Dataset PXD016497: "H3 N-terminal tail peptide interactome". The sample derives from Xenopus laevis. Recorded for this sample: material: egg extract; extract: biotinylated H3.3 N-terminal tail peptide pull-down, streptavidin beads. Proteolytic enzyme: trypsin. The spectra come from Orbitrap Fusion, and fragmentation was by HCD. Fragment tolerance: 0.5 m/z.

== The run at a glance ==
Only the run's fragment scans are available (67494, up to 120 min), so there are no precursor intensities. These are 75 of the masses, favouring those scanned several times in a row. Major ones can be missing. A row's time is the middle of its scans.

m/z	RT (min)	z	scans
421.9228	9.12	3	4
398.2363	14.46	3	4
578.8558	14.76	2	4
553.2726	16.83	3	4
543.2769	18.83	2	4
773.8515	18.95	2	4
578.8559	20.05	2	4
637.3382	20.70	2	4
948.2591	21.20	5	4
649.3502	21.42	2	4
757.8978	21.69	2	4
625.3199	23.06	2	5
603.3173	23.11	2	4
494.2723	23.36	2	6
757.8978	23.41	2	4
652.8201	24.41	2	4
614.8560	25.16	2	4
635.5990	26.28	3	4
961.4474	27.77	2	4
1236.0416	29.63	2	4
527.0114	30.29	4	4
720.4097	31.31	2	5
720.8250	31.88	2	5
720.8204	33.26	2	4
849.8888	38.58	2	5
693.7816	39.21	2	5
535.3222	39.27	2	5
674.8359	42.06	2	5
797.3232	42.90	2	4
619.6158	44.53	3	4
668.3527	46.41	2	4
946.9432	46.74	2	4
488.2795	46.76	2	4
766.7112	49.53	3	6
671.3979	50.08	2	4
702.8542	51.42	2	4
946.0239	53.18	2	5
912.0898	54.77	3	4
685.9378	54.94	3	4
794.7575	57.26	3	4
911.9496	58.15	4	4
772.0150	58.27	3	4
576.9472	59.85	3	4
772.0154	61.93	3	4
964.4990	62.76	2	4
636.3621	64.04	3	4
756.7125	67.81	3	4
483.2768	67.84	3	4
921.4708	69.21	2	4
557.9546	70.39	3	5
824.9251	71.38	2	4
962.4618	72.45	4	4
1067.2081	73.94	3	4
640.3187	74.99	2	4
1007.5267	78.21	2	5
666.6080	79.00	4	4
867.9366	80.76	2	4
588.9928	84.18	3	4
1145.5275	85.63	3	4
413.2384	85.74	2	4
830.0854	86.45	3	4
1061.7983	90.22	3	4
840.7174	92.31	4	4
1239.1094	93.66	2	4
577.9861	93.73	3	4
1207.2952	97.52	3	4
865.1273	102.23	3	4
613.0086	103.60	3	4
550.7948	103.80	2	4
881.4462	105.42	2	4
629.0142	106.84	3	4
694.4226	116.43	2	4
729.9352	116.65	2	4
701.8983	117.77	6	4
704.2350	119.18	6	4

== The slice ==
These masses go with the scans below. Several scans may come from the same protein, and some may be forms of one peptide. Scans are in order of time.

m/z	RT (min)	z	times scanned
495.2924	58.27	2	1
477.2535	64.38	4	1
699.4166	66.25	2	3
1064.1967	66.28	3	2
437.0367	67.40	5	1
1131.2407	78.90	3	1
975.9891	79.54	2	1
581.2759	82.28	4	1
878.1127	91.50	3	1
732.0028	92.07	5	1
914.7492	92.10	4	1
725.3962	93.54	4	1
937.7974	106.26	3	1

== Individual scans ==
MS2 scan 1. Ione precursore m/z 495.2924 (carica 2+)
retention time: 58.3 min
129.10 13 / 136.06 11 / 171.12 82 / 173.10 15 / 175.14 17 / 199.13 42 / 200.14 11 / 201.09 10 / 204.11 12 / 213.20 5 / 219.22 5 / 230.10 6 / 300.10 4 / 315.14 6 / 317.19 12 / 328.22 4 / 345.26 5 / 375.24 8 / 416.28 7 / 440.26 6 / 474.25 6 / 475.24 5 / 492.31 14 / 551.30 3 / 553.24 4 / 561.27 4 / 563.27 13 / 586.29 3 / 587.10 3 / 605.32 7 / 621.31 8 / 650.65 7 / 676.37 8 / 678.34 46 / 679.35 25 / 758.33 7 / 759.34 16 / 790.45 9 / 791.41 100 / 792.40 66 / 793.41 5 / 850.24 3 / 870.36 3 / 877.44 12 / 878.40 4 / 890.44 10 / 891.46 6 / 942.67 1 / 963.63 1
Best hit: VVLGEFGLR 99%
Fragment ions: 175.14: y1 | 345.26: y3 | 492.31: y4 | 621.31: y5 | 678.34: y6 | 791.41: y7 | 890.44: y8 | 199.13: b2 | 328.22: y3-NH3 | 474.25: y4-H2O | 171.12: a2 | 679.35: y6 13C | 792.40: y7 13C | 891.46: y8 13C

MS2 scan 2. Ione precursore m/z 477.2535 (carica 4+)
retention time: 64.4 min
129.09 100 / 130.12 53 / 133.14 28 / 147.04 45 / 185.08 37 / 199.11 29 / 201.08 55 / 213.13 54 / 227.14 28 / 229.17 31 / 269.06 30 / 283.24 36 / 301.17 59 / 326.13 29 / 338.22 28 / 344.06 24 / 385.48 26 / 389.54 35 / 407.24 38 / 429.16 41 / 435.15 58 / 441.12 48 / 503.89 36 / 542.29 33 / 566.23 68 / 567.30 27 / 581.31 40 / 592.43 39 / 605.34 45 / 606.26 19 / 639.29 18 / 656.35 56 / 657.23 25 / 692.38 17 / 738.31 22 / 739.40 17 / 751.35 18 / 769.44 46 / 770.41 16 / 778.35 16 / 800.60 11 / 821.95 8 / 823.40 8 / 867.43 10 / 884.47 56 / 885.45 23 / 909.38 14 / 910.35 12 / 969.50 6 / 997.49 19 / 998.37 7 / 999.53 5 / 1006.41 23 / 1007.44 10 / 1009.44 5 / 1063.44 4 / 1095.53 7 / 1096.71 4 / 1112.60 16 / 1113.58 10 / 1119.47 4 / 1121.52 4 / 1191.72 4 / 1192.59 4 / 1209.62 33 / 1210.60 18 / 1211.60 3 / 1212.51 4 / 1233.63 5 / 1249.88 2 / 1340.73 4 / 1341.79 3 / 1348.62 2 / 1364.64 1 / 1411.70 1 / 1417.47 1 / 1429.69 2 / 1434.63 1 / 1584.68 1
Best hit: MPSLHMPDIDLNLKGPK 50%; alternatively MPSLHMPDLDLNLKGPK 50%
The I/L forms fit the peaks equally well.
Fragment ions (top candidate): 147.04: y1 | 301.17: y3 | 542.29: y5 | 656.35: y6 | 769.44: y7 | 385.48: y7++ | 884.47: y8 | 997.49: y9 | 1112.60: y10 | 1209.62: y11 | 605.34: y11++ | 1340.73: y12 | 592.43: y16+++ | 229.17: b2 | 566.23: b5 | 909.38: b8 | 1364.64: b12 | 129.09: y1-H2O | 227.14: y2-NH3 | 639.29: y6-NH3 | 751.35: y7-H2O | 867.43: y8-NH3 | 1095.53: y10-NH3 | 1191.72: y11-H2O | 1119.47: b10-H2O | 201.08: a2 | 429.16: b4 or y4 | 823.40: b15-NH3++ or b15-H2O++ | 567.30: b5 13C | 657.23: y6 13C | 770.41: y7 13C | 885.45: y8 13C | 998.37: y9 13C | 1096.71: y10-NH3 13C | 1113.58: y10 13C | 1210.60: y11 13C | 1341.79: y12 13C

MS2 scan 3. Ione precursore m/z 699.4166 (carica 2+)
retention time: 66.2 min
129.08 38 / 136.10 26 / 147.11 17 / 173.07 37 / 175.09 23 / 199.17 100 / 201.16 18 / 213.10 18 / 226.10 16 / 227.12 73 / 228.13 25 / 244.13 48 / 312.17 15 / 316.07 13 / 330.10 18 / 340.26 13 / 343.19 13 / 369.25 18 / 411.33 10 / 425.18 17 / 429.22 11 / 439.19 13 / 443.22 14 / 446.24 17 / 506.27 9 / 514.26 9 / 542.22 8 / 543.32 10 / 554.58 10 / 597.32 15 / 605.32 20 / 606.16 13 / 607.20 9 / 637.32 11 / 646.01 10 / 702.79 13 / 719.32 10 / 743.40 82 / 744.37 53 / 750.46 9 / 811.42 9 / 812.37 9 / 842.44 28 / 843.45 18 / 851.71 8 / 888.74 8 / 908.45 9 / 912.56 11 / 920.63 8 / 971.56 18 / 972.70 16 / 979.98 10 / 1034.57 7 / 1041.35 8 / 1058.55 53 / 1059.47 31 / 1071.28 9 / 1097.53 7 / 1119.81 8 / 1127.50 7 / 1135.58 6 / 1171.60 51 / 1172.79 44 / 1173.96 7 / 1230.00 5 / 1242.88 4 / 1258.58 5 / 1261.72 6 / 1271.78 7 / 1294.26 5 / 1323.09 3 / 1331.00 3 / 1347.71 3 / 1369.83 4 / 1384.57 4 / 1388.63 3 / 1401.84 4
Best hit: ILLSEVPTVAVEK 99%
Fragment ions: 147.11: y1 | 446.24: y4 | 743.40: y7 | 842.44: y8 | 971.56: y9 | 1058.55: y10 | 1171.60: y11 | 227.12: b2 | 340.26: b3 | 129.08: y1-H2O | 429.22: y4-NH3 | 637.32: b6-H2O | 199.17: a2 | 312.17: a3 | 843.45: y8 13C | 1059.47: y10 13C | 1172.79: y11 13C

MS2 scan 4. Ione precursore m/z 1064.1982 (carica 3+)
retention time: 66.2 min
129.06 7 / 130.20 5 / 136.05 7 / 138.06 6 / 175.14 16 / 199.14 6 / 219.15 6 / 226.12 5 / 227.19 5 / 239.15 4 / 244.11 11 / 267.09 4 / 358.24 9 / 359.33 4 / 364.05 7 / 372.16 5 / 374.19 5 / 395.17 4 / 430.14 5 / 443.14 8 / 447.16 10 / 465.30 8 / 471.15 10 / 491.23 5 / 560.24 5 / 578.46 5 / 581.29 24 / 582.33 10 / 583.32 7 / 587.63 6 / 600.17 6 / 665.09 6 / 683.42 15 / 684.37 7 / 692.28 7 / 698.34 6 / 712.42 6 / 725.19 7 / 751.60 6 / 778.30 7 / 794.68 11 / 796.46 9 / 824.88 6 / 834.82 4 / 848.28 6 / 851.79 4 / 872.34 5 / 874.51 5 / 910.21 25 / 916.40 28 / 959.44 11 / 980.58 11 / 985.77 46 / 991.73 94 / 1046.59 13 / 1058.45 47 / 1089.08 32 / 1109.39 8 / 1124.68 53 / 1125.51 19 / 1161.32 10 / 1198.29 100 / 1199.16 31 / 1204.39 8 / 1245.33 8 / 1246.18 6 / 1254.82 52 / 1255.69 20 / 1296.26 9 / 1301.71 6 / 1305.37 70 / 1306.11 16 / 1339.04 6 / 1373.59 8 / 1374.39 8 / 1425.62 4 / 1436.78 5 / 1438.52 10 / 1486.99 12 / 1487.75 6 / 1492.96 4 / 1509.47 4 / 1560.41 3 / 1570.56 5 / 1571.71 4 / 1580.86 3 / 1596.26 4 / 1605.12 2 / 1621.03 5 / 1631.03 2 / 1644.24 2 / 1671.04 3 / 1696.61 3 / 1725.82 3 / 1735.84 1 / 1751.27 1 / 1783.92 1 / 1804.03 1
Best hit: FAPEHTIFASNTSSLPITDIANSTTRQDR 90%
Fragment ions: 175.14: y1 | 1161.32: y10 | 581.29: y10++ | 794.68: y14++ | 1089.08: y20++ | 1124.68: y21++ | 1198.29: y22++ | 1254.82: y23++ | 1305.37: y24++ | 1373.59: y25++ | 916.40: y25+++ | 1438.52: y26++ | 1486.99: y27++ | 991.73: y27+++ | 219.15: b2 | 683.42: b6 | 796.46: b7 | 1296.26: y24-H2O++ | 985.77: y27-H2O+++ | 778.30: b7-H2O | 959.44: y8-H2O or y26+++ | 1058.45: prec-H2O+++ | 684.37: b6 13C

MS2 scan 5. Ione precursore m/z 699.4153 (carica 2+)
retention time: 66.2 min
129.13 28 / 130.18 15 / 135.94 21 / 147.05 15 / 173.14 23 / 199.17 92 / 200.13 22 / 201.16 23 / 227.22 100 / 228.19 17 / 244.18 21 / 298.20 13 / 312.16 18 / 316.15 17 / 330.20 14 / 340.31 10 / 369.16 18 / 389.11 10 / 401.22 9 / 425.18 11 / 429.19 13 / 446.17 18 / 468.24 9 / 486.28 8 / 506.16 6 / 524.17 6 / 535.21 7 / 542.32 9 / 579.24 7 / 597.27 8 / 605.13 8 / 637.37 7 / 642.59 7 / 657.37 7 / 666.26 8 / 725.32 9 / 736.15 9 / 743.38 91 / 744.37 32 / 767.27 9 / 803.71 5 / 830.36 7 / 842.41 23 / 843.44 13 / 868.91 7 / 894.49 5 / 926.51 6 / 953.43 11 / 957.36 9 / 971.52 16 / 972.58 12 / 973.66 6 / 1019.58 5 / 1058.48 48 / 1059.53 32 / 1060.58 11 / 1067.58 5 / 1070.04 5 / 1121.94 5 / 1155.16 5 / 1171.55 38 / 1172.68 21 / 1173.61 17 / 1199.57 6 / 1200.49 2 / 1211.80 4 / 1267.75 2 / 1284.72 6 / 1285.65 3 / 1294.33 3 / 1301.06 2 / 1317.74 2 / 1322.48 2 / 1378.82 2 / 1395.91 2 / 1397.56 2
Same precursor as scan 3 and at about the same time. The peaks in common include that scan's b3, y1, y4, y7, y8, y9, y10 and y11.
Best hit: ILLSEVPTVAVEK 99%
Fragment ions: 147.05: y1 | 446.17: y4 | 743.38: y7 | 842.41: y8 | 971.52: y9 | 486.28: y9++ | 1058.48: y10 | 1171.55: y11 | 1284.72: y12 | 227.22: b2 | 340.31: b3 | 129.13: y1-H2O | 429.19: y4-NH3 | 725.32: y7-H2O | 953.43: y9-H2O | 1267.75: y12-NH3 | 637.37: b6-H2O | 199.17: a2 | 312.16: a3 | 744.37: y7 13C | 843.44: y8 13C | 972.58: y9 13C | 1059.53: y10 13C | 1172.68: y11 13C | 1285.65: y12 13C

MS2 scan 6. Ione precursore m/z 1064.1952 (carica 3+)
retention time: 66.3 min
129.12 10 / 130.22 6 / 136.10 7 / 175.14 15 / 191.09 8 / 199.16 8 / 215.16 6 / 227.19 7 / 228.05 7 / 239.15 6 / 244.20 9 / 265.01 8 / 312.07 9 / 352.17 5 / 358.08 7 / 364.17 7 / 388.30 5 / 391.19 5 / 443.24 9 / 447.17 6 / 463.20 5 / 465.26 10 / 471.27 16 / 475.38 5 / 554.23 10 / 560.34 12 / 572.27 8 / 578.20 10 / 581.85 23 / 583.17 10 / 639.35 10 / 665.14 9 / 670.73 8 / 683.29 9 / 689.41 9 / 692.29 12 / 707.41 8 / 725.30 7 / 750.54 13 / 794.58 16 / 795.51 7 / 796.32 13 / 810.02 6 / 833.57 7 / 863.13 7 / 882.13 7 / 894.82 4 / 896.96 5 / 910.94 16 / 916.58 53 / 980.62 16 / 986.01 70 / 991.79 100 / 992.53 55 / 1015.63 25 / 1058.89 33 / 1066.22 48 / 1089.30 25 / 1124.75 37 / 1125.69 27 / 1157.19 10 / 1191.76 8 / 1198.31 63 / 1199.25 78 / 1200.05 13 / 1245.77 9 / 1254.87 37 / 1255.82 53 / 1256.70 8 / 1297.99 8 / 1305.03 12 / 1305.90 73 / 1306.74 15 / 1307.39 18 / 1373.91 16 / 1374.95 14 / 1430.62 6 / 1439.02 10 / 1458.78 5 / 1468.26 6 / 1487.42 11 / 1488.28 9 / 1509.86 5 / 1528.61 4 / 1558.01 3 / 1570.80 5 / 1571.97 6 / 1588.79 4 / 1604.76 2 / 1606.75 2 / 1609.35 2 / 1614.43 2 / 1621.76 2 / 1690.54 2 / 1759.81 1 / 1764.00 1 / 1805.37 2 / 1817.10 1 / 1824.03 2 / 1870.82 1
The same precursor as scan 4 and at about the same time. The peaks in common include scan 4's y20++, y21++, y22++, y23++, y24++, y25++, y25+++ and y27+++.
Best hit: FAPEHTIFASNTSSLPITDIANSTTRQDR 90%
Fragment ions: 175.14: y1 | 689.41: y12++ | 794.58: y14++ | 894.82: y16++ | 1089.30: y20++ | 1124.75: y21++ | 1198.31: y22++ | 1254.87: y23++ | 1305.03: y24++ | 1373.91: y25++ | 916.58: y25+++ | 991.79: y27+++ | 683.29: b6 | 796.32: b7 | 1015.63: b19++ | 1570.80: y14-NH3 | 1245.77: y23-H2O++ | 1199.25: b23-H2O++ | 191.09: a2 | 554.23: a5 | 1571.97: y14-NH3 13C

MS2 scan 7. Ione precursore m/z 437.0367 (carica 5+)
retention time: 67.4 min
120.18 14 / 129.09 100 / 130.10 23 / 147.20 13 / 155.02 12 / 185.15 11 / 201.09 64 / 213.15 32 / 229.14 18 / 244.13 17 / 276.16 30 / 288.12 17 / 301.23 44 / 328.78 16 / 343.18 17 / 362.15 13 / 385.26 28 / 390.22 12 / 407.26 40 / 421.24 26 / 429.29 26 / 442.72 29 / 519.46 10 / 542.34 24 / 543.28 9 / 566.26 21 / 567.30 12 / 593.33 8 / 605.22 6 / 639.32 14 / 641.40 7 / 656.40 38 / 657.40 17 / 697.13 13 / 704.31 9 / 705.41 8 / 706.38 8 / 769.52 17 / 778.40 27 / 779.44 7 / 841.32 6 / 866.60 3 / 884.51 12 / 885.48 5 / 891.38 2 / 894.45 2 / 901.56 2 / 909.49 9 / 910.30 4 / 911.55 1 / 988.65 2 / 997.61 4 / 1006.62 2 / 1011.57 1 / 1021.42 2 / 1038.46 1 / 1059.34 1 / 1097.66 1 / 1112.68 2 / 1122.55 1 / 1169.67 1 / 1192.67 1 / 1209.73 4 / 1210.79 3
Best hit: FKMPSLHMPDIDLNLKGPK 50%; alternatively FKMPSLHMPDLDLNLKGPK 50%
The I/L forms fit the peaks equally well.
Fragment ions (top candidate): 147.20: y1 | 244.13: y2 | 301.23: y3 | 429.29: y4 | 542.34: y5 | 656.40: y6 | 328.78: y6++ | 769.52: y7 | 385.26: y7++ | 884.51: y8 | 442.72: y8++ | 997.61: y9 | 1112.68: y10 | 1209.73: y11 | 605.22: y11++ | 276.16: b2 | 407.26: b3 | 704.31: b6 | 841.32: b7 | 421.24: b7++ | 129.09: y1-H2O | 639.32: y6-NH3 | 866.60: y8-H2O | 390.22: b3-NH3 | 120.18: imm(F) | 543.28: y5 13C | 657.40: y6 13C | 885.48: y8 13C | 1210.79: y11 13C

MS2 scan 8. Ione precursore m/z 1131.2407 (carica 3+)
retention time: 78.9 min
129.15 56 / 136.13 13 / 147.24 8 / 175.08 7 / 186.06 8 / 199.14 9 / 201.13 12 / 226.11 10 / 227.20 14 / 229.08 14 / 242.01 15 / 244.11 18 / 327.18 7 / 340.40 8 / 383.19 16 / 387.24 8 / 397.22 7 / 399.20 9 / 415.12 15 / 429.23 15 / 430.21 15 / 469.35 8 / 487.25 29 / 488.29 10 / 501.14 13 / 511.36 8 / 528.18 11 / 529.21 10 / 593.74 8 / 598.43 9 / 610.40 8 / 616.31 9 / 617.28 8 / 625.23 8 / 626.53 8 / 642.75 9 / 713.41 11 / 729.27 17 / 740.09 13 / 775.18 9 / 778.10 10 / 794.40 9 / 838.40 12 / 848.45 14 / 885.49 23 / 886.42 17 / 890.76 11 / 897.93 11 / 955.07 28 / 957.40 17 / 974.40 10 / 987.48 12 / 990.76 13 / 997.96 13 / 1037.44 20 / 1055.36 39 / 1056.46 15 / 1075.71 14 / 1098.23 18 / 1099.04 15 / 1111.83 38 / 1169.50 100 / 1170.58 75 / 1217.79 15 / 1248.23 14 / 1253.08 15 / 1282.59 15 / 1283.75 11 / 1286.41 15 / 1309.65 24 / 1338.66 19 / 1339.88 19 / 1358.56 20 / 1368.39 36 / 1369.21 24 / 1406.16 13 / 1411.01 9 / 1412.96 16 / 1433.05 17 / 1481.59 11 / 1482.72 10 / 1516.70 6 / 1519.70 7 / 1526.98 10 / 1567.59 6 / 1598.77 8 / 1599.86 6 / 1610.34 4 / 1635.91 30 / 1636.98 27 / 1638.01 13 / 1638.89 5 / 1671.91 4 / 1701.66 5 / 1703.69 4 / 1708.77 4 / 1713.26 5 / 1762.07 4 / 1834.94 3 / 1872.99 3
Best hit: VEGELKGPNIDMKGPEVDVTIPDVELEGPEGK as its M+1 isotope 99%
Fragment ions: 430.21: y4 | 487.25: y5 | 244.11: y5++ | 616.31: y6 | 729.27: y7 | 957.40: y9 | 1169.50: y11 | 1282.59: y12 | 1482.72: y14 | 990.76: y19++ | 1339.88: y25++ | 1368.39: y26++ | 229.08: b2 | 415.12: b4 | 528.18: b5 | 713.41: b7 | 1037.44: b10 | 642.75: b12++ | 897.93: b17++ | 955.07: b18++ | 1111.83: b21++ | 1217.79: b23++ | 129.15: y1-H2O | 186.06: y2-H2O | 201.13: a2 | 488.29: y5 13C | 1170.58: y11 13C | 1283.75: y12 13C

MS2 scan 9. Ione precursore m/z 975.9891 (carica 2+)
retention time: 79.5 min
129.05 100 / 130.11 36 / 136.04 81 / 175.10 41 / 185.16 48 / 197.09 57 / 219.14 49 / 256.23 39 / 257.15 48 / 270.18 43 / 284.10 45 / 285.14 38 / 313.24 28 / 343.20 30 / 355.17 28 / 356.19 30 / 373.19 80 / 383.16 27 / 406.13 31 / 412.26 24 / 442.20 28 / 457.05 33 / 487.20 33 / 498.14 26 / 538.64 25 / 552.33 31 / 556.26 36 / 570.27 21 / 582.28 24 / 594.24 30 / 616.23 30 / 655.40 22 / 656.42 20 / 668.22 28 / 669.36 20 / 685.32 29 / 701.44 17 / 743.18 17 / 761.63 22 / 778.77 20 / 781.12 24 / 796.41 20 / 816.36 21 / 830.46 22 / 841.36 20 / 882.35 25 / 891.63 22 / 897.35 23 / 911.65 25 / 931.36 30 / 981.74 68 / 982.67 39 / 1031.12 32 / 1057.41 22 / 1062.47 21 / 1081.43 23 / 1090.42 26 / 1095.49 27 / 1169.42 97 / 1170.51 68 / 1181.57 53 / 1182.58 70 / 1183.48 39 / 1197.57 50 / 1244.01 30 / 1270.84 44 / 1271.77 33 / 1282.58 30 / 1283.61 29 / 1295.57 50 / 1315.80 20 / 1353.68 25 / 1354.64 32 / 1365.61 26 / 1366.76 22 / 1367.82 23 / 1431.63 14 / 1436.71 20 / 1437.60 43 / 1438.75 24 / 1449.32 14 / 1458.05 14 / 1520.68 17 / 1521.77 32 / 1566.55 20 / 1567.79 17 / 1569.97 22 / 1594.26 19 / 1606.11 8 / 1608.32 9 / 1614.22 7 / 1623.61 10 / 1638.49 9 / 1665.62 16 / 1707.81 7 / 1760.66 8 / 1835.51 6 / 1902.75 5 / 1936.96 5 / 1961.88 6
Best hit: GPEVDVAIPDVELEGPEGK as its M+1 isotope 80%
Fragment ions: 487.20: y5 | 616.23: y6 | 1169.42: y11 | 1282.58: y12 | 1353.68: y13 | 284.10: b3 | 383.16: b4 | 498.14: b5 | 668.22: b7 | 1520.68: b15 | 129.05: y1-H2O | 412.26: y4-H2O | 841.36: y8-NH3 | 256.23: a3 | 355.17: a4 | 1170.51: y11 13C | 1283.61: y12 13C

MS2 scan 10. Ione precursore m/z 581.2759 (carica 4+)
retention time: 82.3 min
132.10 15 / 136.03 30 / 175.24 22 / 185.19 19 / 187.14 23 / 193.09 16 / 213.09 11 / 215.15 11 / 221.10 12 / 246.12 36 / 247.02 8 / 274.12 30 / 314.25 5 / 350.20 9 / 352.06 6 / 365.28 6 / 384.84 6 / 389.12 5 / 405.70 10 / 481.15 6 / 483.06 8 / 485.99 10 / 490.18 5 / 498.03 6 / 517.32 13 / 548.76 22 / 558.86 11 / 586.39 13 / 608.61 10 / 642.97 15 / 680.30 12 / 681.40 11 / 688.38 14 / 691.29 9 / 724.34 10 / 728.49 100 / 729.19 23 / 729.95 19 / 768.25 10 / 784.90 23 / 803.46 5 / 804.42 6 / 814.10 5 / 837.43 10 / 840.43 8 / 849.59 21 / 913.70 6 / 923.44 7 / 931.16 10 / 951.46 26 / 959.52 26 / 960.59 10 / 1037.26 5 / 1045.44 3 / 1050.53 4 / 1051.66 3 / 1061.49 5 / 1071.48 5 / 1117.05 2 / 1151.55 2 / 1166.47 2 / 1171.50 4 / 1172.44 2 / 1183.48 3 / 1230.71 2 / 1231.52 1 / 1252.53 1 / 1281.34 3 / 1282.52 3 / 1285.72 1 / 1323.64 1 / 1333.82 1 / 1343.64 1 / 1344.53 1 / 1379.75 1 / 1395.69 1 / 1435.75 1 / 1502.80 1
Best hit: SWMGYELPFDRHDWIVDR 99%
Fragment ions: 175.24: y1 | 389.12: y3 | 688.38: y5 | 803.46: y6 | 548.76: y8++ | 680.30: y10++ | 728.49: y11++ | 485.99: y11+++ | 784.90: y12++ | 849.59: y13++ | 931.16: y14++ | 959.52: y15++ | 274.12: b2 | 923.44: y7-NH3 | 840.43: y13-H2O++ | 246.12: a2 | 136.03: imm(Y)

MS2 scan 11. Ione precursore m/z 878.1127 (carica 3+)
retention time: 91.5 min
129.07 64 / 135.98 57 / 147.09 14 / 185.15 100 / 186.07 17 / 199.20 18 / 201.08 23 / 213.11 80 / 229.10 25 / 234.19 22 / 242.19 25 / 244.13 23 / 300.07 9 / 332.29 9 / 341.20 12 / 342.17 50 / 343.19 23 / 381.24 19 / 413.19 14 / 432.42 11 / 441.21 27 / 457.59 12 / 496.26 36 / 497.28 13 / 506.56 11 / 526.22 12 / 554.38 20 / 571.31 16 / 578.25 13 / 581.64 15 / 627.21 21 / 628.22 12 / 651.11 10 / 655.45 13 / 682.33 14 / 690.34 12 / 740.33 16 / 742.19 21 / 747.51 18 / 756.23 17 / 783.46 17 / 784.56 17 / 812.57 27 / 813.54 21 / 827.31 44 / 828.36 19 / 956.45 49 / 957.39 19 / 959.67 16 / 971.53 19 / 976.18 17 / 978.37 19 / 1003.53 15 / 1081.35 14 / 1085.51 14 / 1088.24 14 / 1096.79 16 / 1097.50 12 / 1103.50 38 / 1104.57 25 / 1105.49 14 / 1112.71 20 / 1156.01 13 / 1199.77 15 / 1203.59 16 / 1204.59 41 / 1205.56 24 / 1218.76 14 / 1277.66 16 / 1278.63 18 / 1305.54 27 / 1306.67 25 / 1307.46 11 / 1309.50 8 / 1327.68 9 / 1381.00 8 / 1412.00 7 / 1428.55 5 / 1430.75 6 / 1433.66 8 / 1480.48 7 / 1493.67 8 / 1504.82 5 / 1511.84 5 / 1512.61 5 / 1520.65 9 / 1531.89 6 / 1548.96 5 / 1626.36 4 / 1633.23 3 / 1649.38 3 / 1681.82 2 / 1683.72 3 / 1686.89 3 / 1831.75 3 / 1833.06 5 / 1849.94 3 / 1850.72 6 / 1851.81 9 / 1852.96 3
Best hit: LVEVIKTPMTSQTTFESLMDFSK 99%
Fragment ions: 147.09: y1 | 234.19: y2 | 381.24: y3 | 496.26: y4 | 627.21: y5 | 740.33: y6 | 827.31: y7 | 956.45: y8 | 1103.50: y9 | 1204.59: y10 | 1305.54: y11 | 1433.66: y12 | 1520.65: y13 | 1849.94: y16 | 976.18: y17++ | 1096.79: y19++ | 213.11: b2 | 342.17: b3 | 441.21: b4 | 554.38: b5 | 682.33: b6 | 783.46: b7 | 506.56: b9++ | 1112.71: b10 | 1327.68: b12 | 1003.53: b18++ | 129.07: y1-H2O | 1085.51: y9-H2O | 1831.75: y16-H2O | 655.45: b12-H2O++ | 1511.84: b14-H2O | 185.15: a2 | 1199.77: b11 or b21++ | 497.28: y4 13C | 828.36: y7 13C | 957.39: y8 13C | 1104.57: y9 13C | 1205.56: y10 13C | 1306.67: y11 13C

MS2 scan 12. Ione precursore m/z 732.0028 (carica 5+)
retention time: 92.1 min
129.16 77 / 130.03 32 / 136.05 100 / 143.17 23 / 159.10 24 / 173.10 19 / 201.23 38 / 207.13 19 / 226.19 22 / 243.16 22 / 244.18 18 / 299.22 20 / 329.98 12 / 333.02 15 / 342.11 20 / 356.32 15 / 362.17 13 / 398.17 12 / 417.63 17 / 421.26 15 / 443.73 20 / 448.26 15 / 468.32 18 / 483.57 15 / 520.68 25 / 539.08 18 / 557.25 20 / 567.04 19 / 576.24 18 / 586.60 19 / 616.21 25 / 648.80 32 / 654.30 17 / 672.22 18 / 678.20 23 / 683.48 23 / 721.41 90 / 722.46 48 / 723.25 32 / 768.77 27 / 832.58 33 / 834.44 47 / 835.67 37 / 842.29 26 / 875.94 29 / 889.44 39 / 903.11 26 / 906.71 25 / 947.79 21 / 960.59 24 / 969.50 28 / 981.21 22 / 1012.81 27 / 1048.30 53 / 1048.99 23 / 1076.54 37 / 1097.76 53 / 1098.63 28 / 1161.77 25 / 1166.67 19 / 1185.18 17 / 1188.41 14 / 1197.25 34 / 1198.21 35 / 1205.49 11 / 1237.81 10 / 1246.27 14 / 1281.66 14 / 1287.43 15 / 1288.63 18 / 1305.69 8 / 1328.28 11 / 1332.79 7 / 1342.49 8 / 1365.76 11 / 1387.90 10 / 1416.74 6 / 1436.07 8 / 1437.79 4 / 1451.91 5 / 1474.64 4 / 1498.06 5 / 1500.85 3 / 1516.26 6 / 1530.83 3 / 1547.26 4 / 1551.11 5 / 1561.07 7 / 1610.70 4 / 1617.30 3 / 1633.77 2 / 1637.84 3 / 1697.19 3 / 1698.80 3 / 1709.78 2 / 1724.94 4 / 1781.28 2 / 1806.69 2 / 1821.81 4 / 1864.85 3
Best hit: HVTVIGGGLMGAGIAQVAAATGHTVVLVDQTDDILKK 98%
Fragment ions: 616.21: y5 | 832.58: y7 | 960.59: y8 | 1012.81: y19++ | 1048.30: y20++ | 1097.76: y21++ | 1161.77: y22++ | 1197.25: y23++ | 1610.70: y33++ | 333.02: b7++ | 721.41: b8 | 834.44: b9 | 417.63: b9++ | 1185.18: b26++ | 129.16: y1-H2O | 1188.41: y23-H2O++ | 1516.26: y31-H2O++ | 722.46: b8 13C

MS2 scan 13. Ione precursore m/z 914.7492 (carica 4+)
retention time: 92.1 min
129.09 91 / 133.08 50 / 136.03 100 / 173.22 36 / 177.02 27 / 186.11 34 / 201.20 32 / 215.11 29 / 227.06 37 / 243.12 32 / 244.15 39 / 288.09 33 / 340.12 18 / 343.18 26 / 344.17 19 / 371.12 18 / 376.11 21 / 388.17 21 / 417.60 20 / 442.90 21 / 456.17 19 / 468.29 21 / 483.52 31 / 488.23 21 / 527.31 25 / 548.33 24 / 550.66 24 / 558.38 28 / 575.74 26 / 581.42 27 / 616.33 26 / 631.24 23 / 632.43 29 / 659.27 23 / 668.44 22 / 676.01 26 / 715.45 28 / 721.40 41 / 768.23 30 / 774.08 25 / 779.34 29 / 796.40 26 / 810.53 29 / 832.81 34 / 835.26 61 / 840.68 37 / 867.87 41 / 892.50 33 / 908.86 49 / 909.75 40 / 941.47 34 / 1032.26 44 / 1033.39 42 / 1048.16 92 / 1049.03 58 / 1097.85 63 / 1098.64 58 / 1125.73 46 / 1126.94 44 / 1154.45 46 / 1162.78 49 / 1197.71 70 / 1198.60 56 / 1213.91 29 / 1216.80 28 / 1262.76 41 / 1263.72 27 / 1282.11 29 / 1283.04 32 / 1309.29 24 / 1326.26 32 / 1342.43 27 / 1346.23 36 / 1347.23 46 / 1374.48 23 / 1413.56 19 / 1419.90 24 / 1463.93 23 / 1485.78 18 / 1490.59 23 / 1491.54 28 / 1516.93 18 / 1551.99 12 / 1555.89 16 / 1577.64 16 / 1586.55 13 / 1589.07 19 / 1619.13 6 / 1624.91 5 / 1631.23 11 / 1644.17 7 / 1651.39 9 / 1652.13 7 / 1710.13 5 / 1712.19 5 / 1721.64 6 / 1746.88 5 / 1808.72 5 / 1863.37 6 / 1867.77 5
Same neutral mass as scan 12, in a different charge state and at about the same time. The peaks in common include that scan's b8, b9++, y5, y20++ and y21++.
Best hit: HVTVIGGGLMGAGIAQVAAATGHTVVLVDQTDDILKK 90%
Fragment ions: 388.17: y3 | 616.33: y5 | 1485.78: y13 | 1048.16: y20++ | 1097.85: y21++ | 1346.23: y27++ | 721.40: b8 | 417.60: b9++ | 575.74: b13++ | 632.43: b14++ | 129.09: y1-H2O | 941.47: y17++ or y28+++ | 1282.11: y25++ or b28-H2O++

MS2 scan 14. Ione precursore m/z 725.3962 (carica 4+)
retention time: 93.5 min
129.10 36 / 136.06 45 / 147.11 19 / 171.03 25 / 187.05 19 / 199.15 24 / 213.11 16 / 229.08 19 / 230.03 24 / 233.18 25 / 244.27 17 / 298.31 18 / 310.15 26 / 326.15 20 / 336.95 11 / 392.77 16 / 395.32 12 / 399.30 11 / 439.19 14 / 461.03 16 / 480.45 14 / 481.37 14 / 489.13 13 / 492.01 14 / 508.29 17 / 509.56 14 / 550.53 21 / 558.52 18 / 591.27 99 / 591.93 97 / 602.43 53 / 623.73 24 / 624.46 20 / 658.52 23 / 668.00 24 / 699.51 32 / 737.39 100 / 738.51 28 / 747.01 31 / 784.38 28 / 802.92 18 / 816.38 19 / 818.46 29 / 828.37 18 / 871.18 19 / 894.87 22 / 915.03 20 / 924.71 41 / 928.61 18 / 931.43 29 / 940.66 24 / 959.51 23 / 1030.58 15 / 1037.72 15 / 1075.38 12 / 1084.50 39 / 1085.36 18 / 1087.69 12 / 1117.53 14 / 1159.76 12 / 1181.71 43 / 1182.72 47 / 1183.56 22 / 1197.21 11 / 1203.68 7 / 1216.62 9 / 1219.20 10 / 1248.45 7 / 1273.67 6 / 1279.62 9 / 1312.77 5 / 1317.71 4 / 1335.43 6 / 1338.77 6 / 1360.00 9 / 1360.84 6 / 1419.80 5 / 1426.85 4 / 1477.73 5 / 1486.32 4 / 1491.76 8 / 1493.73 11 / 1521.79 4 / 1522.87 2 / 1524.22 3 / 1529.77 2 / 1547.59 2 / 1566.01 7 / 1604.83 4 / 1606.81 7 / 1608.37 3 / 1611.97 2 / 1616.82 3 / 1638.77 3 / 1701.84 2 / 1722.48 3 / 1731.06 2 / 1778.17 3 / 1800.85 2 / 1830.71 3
Best hit: VRDHYIFSVESTGILPPDILVSEAIK 90%
Fragment ions: 147.11: y1 | 1084.50: y10 | 1181.71: y11 | 591.27: y11++ | 1566.01: y15 | 508.29: b4 | 784.38: b6 | 392.77: b6++ | 931.43: b7 | 1117.53: b9 | 623.73: b10++ | 1491.76: b13 | 1604.83: b14 | 802.92: b14++ | 737.39: b13-H2O++ | 136.06: imm(Y) | 1085.36: y10 13C

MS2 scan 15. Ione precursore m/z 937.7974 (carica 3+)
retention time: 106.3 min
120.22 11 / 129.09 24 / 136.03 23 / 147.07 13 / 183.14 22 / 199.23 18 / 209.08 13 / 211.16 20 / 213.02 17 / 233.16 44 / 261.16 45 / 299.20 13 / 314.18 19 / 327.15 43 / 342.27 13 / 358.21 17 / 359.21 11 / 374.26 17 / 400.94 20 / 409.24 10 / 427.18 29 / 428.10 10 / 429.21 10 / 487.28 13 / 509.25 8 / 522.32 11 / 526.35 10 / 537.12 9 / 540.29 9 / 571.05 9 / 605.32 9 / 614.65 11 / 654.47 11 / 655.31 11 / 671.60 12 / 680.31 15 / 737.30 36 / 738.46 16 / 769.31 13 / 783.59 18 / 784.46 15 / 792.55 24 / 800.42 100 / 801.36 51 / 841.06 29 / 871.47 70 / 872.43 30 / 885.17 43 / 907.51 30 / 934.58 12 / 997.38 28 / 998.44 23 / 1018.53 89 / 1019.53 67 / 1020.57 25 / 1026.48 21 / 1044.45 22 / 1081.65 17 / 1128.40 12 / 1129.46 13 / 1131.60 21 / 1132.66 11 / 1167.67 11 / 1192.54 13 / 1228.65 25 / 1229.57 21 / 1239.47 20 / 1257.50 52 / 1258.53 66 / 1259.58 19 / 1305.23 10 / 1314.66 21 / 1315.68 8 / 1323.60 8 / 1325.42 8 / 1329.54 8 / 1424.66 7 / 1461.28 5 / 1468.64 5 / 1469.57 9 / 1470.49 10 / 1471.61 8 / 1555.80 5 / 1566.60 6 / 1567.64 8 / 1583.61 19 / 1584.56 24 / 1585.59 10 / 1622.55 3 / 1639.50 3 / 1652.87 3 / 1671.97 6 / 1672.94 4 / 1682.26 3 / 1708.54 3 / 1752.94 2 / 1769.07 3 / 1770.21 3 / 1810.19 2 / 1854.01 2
Best hit: FIIDGWHQMEPDNPLFAPSELLNK 99%
Fragment ions: 147.07: y1 | 487.28: y4 | 800.42: y7 | 400.94: y7++ | 871.47: y8 | 1018.53: y9 | 1131.60: y10 | 1228.65: y11 | 997.38: b8 | 1128.40: b9 | 1257.50: b10 | 1469.57: b12 | 1583.61: b13 | 792.55: b13++ | 841.06: b14++ | 129.09: y1-H2O | 1239.47: b10-H2O | 1566.60: b13-NH3 | 233.16: a2 | 261.16: y2 or b2 | 374.26: y3 or b3 | 801.36: y7 13C | 872.43: y8 13C | 998.44: b8 13C | 1019.53: y9 13C | 1132.66: y10 13C | 1470.49: b12 13C

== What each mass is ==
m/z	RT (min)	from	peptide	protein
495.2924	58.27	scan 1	VVLGEFGLR	polr1c.L
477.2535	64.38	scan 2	MPSLHMPDIDLNLKGPK (I or L uncertain)	ahnak.L
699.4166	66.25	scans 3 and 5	ILLSEVPTVAVEK	polr1c.L
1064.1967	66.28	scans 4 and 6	FAPEHTIFASNTSSLPITDIANSTTRQDR	hadh.L
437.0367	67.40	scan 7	FKMPSLHMPDIDLNLKGPK (I or L uncertain)	ahnak.L
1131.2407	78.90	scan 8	VEGELKGPNIDMKGPEVDVTIPDVELEGPEGK as its M+1 isotope	ahnak.L
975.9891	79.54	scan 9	GPEVDVAIPDVELEGPEGK as its M+1 isotope (uncertain)	ahnak.L, if the peptide is right
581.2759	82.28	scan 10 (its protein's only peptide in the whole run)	SWMGYELPFDRHDWIVDR	Holocytochrome c-type synthase (A0A974HMA0) (rests on one peptide)
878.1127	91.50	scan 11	LVEVIKTPMTSQTTFESLMDFSK	hadh.L
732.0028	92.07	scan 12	HVTVIGGGLMGAGIAQVAAATGHTVVLVDQTDDILKK	hadh.L
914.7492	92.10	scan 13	HVTVIGGGLMGAGIAQVAAATGHTVVLVDQTDDILKK	hadh.L
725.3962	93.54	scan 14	VRDHYIFSVESTGILPPDILVSEAIK	polr1c.L
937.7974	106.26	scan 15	FIIDGWHQMEPDNPLFAPSELLNK	hadh.L

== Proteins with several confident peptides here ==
- Scans 1, 3, 5 and 14: 3 peptides of DNA-directed RNA polymerases I and III subunit RPAC1 (polr1c.L, Q6IP84). These scans cover residues 14-22, 79-91 and 303-328 of its 347 residues.
- Scans 2, 7 and 8: 3 peptides of LOW QUALITY PROTEIN: neuroblast differentiation-associated protein AHNAK (ahnak.L, A0A8J1MWV8). These scans cover residues 819-837 and 1389-1420 of its 6005 residues. Scan 9 may belong here too.
- Scans 4, 6, 11, 12, 13 and 15: 4 peptides of Hydroxyacyl-coenzyme A dehydrogenase, mitochondrial (hadh.L, Q7T0N8). These scans cover residues 28-64, 136-164, 179-201 and 271-294 of its 313 residues.